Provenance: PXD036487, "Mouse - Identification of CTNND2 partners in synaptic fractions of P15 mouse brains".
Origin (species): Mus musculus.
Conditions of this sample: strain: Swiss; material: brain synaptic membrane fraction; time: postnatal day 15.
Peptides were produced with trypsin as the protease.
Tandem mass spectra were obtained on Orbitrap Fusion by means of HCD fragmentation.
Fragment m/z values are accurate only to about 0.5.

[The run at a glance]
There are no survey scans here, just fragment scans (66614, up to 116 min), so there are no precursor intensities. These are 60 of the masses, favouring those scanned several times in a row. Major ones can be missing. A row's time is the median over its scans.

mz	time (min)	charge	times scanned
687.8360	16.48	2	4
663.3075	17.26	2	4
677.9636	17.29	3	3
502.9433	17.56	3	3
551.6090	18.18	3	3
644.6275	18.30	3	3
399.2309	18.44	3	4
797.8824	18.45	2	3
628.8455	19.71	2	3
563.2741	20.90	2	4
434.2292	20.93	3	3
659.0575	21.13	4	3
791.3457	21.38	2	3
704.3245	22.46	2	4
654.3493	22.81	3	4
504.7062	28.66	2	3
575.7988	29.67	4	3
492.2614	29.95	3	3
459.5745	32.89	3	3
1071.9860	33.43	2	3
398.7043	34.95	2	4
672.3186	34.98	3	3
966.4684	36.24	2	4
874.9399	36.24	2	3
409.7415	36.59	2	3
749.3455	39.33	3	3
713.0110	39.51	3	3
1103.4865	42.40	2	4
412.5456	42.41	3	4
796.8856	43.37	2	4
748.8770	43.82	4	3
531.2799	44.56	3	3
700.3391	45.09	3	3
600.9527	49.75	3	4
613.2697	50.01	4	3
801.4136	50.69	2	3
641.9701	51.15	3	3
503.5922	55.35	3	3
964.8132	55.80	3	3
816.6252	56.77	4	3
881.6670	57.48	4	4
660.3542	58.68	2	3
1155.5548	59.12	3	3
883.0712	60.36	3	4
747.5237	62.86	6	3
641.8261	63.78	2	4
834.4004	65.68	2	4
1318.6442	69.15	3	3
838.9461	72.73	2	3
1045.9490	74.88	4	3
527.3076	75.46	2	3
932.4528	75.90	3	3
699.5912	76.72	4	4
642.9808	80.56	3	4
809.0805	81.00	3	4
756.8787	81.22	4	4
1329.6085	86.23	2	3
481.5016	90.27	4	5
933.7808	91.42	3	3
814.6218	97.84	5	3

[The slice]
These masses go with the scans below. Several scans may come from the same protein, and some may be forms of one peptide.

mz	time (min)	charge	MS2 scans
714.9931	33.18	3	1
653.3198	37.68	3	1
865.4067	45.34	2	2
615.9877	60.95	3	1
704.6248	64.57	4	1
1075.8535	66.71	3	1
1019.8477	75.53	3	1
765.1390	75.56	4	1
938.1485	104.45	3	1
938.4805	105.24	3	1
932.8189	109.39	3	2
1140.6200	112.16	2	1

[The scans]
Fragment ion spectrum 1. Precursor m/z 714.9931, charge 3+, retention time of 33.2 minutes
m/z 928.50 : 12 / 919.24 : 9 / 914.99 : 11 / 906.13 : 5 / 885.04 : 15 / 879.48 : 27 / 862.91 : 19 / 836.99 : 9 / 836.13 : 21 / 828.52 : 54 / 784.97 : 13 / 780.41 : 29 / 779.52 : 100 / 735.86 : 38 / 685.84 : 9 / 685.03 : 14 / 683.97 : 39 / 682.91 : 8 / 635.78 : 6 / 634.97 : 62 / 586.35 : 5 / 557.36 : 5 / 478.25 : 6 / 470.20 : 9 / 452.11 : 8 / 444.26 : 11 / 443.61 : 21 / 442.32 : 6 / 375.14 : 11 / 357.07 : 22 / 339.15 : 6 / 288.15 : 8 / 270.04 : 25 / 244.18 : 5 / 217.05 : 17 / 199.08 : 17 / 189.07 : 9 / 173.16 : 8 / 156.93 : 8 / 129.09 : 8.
Proposed sequence: DTASLSTTPSES[+79.9663]PRAQATSR - 90%
Protein: Gephyrin (Gphn, Q8BUV3)
Annotation: a2 (189.07), b2-H2O (199.08), b2 (217.05), y2-H2O (244.18), b3-H2O (270.04), b3 (288.15), b4-H2O (357.07), b4 (375.14), b5-H2O (470.20), y9-H3PO4²⁺ (478.25), b6-H2O (557.36), y11-H3PO4²⁺ (586.35), y12-H3PO4²⁺ or y11²⁺ (634.97), y12²⁺ (683.97), y14-H3PO4²⁺ (735.86), y15-H3PO4²⁺ (779.52), y14²⁺ (784.97), y15²⁺ (828.52), y16-H3PO4²⁺ (836.13), y17-H3PO4²⁺ (879.48), y16²⁺ (885.04), y18-H3PO4²⁺ (914.99), y17²⁺ (928.50)

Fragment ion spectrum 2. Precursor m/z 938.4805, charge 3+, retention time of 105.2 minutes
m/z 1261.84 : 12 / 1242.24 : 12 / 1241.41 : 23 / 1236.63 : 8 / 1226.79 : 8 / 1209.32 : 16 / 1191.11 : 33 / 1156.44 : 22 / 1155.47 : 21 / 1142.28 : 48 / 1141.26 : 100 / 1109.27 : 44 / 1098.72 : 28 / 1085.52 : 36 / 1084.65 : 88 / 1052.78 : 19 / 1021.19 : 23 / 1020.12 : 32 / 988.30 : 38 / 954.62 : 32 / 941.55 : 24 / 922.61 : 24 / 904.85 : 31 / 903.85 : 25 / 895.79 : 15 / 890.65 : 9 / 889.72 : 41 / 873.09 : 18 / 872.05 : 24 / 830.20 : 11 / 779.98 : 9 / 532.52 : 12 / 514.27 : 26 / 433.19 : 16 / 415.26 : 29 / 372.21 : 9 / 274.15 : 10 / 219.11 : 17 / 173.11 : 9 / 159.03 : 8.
Proposed sequence: AFITVLEMTPVLGTEIINYRDGM[+15.9949]GR selected as M+1 - 30%; else AFITVLEMTPVLGTEIIN[+0.9840]YRDGM[+15.9949]GR - 5%
Protein: Gephyrin (Gphn, Q8BUV3), if the peptide is right
Annotation for the leading candidate: b2 (219.11), b4-H2O (415.26), b4 (433.19), b5-H2O (514.27), b5 (532.52), y16²⁺ (903.85), y17²⁺ (954.62), y18²⁺ (1020.12), y19²⁺ (1084.65), y20²⁺ (1141.26), y22²⁺ (1241.41)

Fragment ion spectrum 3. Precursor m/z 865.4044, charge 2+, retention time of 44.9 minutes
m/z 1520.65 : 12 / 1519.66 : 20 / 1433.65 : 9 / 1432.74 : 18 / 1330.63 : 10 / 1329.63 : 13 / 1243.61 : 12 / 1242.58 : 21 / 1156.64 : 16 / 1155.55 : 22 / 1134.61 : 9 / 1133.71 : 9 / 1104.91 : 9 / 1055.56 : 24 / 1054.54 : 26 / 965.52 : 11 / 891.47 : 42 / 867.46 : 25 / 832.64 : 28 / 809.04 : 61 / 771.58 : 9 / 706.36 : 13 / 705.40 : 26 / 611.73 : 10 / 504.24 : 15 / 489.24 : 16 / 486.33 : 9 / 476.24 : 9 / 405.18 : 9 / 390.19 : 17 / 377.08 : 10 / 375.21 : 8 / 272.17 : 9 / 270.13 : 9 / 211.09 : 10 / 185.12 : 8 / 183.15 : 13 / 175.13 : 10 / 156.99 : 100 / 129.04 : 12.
Proposed sequence: LPSCSSTYSVSEVQSR - 99%
Protein: Gephyrin (Gphn, Q8BUV3)
Annotation: y1-H2O (156.99), y1 (175.13), a2 (183.15), b2 (211.09), a3 (270.13), y3 (390.19), y4 (489.24), y6 (705.40), y6 M+1 (706.36), y15²⁺ (809.04), y8 (891.47), y9 (1054.54), y10 (1155.55), y10 M+1 (1156.64), y11 (1242.58), y11 M+1 (1243.61), y12 (1329.63), y12 M+1 (1330.63), y13 (1432.74), y13 M+1 (1433.65), y14 (1519.66), y14 M+1 (1520.65)

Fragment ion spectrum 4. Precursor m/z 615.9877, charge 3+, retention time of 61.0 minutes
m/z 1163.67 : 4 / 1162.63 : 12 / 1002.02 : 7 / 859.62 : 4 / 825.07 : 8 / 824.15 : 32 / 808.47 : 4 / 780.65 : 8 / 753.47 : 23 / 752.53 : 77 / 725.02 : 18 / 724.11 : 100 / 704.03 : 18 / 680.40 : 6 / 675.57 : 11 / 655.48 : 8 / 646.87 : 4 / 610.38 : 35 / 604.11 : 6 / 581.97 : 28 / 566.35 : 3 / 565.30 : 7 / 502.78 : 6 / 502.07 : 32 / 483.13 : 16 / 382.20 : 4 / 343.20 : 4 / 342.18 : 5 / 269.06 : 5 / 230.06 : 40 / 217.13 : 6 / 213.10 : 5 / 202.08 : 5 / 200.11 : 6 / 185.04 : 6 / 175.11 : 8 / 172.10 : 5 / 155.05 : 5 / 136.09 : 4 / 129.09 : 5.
Proposed sequence: DNLPPFPASVKDGYAVR - 99%
Protein: Gephyrin (Gphn, Q8BUV3)
Annotation: imm(Y) (136.09), b3²⁺ (172.10), y1 (175.11), a2 (202.08), b2-NH3 (213.10), b2 (230.06), y14³⁺ (502.07), y5 (565.30), y5 M+1 (566.35), y11²⁺ (581.97), precursor-H2O³⁺ (610.38), y12²⁺ (655.48), y6 (680.40), y13²⁺ (704.03), y14²⁺ (752.53), y7 (808.47), y11 (1162.63), y11 M+1 (1163.67)

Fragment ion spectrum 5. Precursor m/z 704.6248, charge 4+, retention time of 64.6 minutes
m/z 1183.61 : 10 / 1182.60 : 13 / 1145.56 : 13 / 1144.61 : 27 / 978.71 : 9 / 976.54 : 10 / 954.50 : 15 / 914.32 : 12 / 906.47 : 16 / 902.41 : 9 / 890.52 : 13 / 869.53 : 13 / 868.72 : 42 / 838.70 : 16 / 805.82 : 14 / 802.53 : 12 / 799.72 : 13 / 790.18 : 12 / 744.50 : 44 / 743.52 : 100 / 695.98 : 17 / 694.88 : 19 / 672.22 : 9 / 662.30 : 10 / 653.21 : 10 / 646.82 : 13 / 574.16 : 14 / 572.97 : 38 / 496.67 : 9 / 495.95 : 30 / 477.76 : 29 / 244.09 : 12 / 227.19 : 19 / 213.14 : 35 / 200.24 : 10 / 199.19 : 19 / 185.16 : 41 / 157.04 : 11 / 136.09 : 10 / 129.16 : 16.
Proposed sequence: VLAQDVYAKDNLPPFPASVKD[-18.0106]GYAVR - 75%
Protein: Gephyrin (Gphn, Q8BUV3), if the peptide is right
Annotation: imm(Y) (136.09), y1-H2O (157.04), a2 (185.16), b2 (213.14), y14³⁺ (495.95), y11²⁺ (572.97), y6 (662.30), y13²⁺ (694.88), y14²⁺ (743.52), y7 (790.18), y24³⁺ (868.72), y17²⁺ (914.32), y9 (976.54), y18²⁺ (978.71), y11 (1144.61), y11 M+1 (1145.56)

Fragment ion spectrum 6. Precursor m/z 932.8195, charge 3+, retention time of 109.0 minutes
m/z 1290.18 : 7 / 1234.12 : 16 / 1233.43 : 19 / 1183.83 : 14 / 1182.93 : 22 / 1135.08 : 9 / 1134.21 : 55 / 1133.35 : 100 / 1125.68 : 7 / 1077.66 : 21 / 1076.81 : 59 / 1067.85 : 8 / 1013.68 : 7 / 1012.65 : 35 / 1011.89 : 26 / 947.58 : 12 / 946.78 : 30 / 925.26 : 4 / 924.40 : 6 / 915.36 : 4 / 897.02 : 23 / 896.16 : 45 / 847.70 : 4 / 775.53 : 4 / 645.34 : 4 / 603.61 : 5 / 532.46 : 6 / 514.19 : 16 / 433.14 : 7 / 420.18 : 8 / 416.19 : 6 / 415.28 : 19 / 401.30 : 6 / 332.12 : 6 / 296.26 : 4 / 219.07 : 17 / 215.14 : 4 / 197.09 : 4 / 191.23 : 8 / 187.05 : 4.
Proposed sequence: AFITVLEMTPVLGTEIINYRDGMGR - 90%
Protein: Gephyrin (Gphn, Q8BUV3)
Annotation: a2 (191.23), y2-NH3 (215.14), b2 (219.07), b3 (332.12), b4-H2O (415.28), b4-H2O M+1 (416.19), y4 (420.18), b4 (433.14), b5-H2O (514.19), b6 (645.34), y15²⁺ (847.70), y16²⁺ (896.16), b17²⁺ (915.36), y17²⁺ (946.78), y18²⁺ (1011.89), y19-H2O²⁺ or y19-NH3²⁺ (1067.85), y19²⁺ (1076.81), y20²⁺ (1133.35), y21²⁺ (1182.93), y22²⁺ (1233.43)

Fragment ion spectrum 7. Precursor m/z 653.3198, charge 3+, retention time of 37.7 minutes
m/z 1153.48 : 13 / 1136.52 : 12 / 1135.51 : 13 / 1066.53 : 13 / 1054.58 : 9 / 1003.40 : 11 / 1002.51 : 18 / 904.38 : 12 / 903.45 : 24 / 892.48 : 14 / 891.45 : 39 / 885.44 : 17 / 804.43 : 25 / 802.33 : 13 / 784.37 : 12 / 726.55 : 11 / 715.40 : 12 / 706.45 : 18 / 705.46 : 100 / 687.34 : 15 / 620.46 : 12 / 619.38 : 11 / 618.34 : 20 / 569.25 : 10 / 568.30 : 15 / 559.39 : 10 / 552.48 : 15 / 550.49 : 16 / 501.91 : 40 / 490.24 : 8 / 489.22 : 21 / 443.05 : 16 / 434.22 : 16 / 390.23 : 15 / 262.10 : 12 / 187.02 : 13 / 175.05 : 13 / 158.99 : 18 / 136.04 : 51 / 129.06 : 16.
Proposed sequence: ARLPSCSSTYSVSEVQSR selected as M+1 - 99%
Protein: Gephyrin (Gphn, Q8BUV3)
Annotation: imm(Y) (136.04), y1 (175.05), y2 (262.10), y3 (390.23), y4 (489.22), y4 M+1 (490.24), b11-H2O²⁺ (568.30), y5 (618.34), y6-H2O or a7 (687.34), y6 (705.46), y6 M+1 (706.45), b7 (715.40), b15²⁺ or b8-H2O (784.37), b8 (802.33), y7 (804.43), b9-H2O (885.44), y8 (891.45), y8 M+1 (892.48), b9 (903.45), b9 M+1 (904.38), y9 (1054.58), b10 (1066.53), b11-H2O (1135.51), b11 (1153.48)

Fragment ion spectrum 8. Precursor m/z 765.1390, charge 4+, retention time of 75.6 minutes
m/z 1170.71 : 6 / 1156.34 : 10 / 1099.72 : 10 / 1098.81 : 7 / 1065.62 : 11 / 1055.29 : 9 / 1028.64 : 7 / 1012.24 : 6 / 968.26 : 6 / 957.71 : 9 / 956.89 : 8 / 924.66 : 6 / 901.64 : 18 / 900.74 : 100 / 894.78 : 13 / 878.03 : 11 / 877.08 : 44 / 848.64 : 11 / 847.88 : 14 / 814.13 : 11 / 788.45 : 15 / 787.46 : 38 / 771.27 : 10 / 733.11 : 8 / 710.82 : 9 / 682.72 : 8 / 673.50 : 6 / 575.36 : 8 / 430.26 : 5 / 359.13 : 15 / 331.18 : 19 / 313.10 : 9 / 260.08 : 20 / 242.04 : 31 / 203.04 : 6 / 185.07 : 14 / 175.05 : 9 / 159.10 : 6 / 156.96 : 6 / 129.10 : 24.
Proposed sequence: DSGVASTEDSSSSHITAAALAAKIPDSIISR - 99%
Protein: Gephyrin (Gphn, Q8BUV3)
Annotation: y1 or a2 (175.05), b2-H2O (185.07), b2 (203.04), b3-H2O (242.04), b3 (260.08), a4 (331.18), b4 (359.13), b5 (430.26), y5 (575.36), y6-NH3 (673.50), y22³⁺ (733.11), y23³⁺ (771.27), y7 (787.46), y7 M+1 (788.45), y24³⁺ (814.13), y26³⁺ (877.08), y27³⁺ (900.74), y18²⁺ (924.66), y19²⁺ (968.26), y9 (1028.64), y21²⁺ (1055.29), y22²⁺ (1098.81), y10 (1099.72), y23²⁺ (1156.34), y11 (1170.71)

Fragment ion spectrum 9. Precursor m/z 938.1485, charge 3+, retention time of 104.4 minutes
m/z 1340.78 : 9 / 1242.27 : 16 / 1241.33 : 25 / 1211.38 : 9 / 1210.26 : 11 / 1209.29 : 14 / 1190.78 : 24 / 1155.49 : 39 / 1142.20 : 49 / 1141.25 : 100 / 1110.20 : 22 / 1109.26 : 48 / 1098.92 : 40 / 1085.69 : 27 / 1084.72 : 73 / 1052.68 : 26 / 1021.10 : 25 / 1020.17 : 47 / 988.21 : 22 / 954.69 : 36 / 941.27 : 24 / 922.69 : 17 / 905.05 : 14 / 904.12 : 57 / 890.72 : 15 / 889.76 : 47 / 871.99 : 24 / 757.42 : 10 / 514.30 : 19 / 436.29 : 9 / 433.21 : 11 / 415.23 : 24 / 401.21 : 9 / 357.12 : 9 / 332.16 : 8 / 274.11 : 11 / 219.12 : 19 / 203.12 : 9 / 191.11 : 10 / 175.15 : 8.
Against scan 6, this peptide measures about 15.99 Da heavier. The peaks in common include that scan's b2, b3 and b4. Moved by the same mass, divided by the ion's charge: scan 6's y4 to 436.29, y16²⁺ to 904.12, y17²⁺ to 954.69, y18²⁺ to 1020.17, y19²⁺ to 1084.72.
Proposed sequence: AFITVLEMTPVLGTEIINYRDGM[+15.9949]GR - 90%
Protein: Gephyrin (Gphn, Q8BUV3)
Annotation: y1 (175.15), a2 (191.11), b2 (219.12), b3 (332.16), b4-H2O (415.23), b4 (433.21), y4 (436.29), b5-H2O (514.30), y16²⁺ (904.12), y17²⁺ (954.69), y18²⁺ (1020.17), y19²⁺ (1084.72), y20²⁺ (1141.25), y21²⁺ (1190.78), y22²⁺ (1241.33)

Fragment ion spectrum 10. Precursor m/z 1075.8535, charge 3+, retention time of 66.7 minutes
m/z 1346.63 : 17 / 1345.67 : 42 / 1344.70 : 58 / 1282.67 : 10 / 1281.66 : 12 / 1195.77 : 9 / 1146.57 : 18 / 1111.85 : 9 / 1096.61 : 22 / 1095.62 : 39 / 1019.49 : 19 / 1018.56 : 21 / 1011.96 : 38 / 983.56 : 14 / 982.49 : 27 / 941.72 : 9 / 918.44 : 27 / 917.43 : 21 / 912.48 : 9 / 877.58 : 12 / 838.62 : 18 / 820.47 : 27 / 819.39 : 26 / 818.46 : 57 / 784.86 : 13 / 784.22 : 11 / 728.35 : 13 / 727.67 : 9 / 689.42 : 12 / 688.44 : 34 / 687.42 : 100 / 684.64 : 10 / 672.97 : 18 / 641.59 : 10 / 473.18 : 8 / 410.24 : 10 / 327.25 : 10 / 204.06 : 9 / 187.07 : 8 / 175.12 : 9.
Proposed sequence: AAD[-18.0106]GPGDRFIIGESQAGEQPTQTVMPGQVMR - 20%; else AADGPGD[-18.0106]RFIIGESQAGEQPTQTVMPGQVMR - 15%
Protein: Gephyrin (Gphn, Q8BUV3), if the peptide is right
Annotation for the leading candidate: y1 (175.12), b13²⁺ (641.59), y12²⁺ (672.97), y6 (687.42), y6 M+1 (688.44), b16²⁺ (784.86), y7 (818.46), y7 M+1 (819.39), b18²⁺ (877.58), y8 (917.43), b19²⁺ (941.72), b10 (982.49), b10 M+1 (983.56), y9 (1018.56), b11 (1095.62), b11 M+1 (1096.61), y10 (1146.57), b24-H2O²⁺ (1195.77), b13 (1281.66), b13 M+1 (1282.67), y12 (1344.70), y12 M+1 (1345.67)

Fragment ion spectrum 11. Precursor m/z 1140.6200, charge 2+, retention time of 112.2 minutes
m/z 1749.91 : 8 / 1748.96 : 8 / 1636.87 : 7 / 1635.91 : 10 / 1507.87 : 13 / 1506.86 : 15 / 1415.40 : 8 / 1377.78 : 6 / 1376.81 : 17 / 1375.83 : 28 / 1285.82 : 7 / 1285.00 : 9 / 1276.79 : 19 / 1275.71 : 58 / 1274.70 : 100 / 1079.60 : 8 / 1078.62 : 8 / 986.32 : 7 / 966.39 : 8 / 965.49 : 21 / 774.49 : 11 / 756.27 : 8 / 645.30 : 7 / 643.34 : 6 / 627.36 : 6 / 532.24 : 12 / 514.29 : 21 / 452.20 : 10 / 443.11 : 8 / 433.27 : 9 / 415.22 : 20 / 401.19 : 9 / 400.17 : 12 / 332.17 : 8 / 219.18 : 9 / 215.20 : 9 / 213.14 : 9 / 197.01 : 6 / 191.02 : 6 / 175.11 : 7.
Compared with scan 6, the neutral mass is about 516.21 Da lighter. Shared peaks include scan 6's b2, b3, b4 and b6.
Proposed sequence: AFITVLEMTPVLGTEIINYR - 99%
Protein: Gephyrin (Gphn, Q8BUV3)
Annotation: y1 (175.11), a2 (191.02), b2 (219.18), b3 (332.17), b4-H2O (415.22), b4 (433.27), y3 (452.20), b5-H2O (514.29), b5 (532.24), b6-H2O (627.36), b6 (645.30), b7 (774.49), y8 (965.49), y8 M+1 (966.39), y9 (1078.62), y11 (1274.70), y11 M+1 (1275.71), y12 (1375.83), y12 M+1 (1376.81), y13 (1506.86), y13 M+1 (1507.87), y14 (1635.91), y14 M+1 (1636.87), y15 (1748.96), y15 M+1 (1749.91)

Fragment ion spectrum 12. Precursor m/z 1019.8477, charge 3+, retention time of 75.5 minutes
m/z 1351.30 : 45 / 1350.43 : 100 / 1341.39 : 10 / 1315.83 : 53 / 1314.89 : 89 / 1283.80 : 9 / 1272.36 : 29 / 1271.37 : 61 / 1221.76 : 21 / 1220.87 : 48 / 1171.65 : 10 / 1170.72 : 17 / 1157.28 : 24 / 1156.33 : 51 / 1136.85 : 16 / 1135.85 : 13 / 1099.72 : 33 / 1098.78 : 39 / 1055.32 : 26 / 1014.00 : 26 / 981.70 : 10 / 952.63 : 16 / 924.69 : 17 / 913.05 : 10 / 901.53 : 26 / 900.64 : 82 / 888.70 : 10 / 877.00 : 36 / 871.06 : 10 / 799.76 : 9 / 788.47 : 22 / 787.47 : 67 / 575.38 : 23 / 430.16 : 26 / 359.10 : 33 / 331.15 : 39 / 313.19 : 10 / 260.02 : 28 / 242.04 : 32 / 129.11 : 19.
The same neutral mass as scan 8, in a different charge state and at about the same time. Shared peaks include that scan's y5, y7, y11, y18²⁺, y21²⁺, y22²⁺, y23²⁺ and y26³⁺.
Proposed sequence: DSGVASTEDSSSSHITAAALAAKIPDSIISR - 99%
Protein: Gephyrin (Gphn, Q8BUV3)
Annotation: b3-H2O (242.04), b3 (260.02), b4 (359.10), b5 (430.16), y5 (575.38), y7 (787.47), y7 M+1 (788.47), y16²⁺ (799.76), y26³⁺ (877.00), y8 (900.64), y8 M+1 (901.53), y18²⁺ (924.69), y29³⁺ (952.63), y30³⁺ (981.70), precursor-H2O³⁺ (1014.00), y21²⁺ (1055.32), y22²⁺ (1098.78), b24²⁺ (1135.85), y23²⁺ (1156.33), y11 (1170.72), y11 M+1 (1171.65), y24²⁺ (1220.87), y25²⁺ (1271.37), y12 (1283.80), y26²⁺ (1314.89), y27-H2O²⁺ (1341.39), y27²⁺ (1350.43)

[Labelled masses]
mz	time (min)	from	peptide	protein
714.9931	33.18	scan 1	DTASLSTTPSES[+79.9663]PRAQATSR	Gphn
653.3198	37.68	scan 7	ARLPSCSSTYSVSEVQSR selected as M+1	Gphn
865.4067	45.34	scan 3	LPSCSSTYSVSEVQSR	Gphn
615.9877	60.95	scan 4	DNLPPFPASVKDGYAVR	Gphn
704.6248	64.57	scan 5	VLAQDVYAKDNLPPFPASVKD[-18.0106]GYAVR (uncertain)	Gphn, if the peptide is right
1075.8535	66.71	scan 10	AAD[-18.0106]GPGDRFIIGESQAGEQPTQTVMPGQVMR (only a guess)	Gphn, if the peptide is right
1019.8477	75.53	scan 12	DSGVASTEDSSSSHITAAALAAKIPDSIISR	Gphn
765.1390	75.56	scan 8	DSGVASTEDSSSSHITAAALAAKIPDSIISR	Gphn
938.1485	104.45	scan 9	AFITVLEMTPVLGTEIINYRDGM[+15.9949]GR	Gphn
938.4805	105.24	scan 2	AFITVLEMTPVLGTEIINYRDGM[+15.9949]GR selected as M+1 (only a guess)	Gphn, if the peptide is right
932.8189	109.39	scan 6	AFITVLEMTPVLGTEIINYRDGMGR	Gphn
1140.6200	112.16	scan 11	AFITVLEMTPVLGTEIINYR	Gphn

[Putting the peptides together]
- Scans 1, 3, 4, 6, 7, 8, 9, 11 and 12: 7 peptides of Gephyrin (Gphn, Q8BUV3). These scans cover residues 221-251, 259-278, 308-325, 362-386 and 396-412 of its 769 residues. Scans 2, 5 and 10 may belong here too.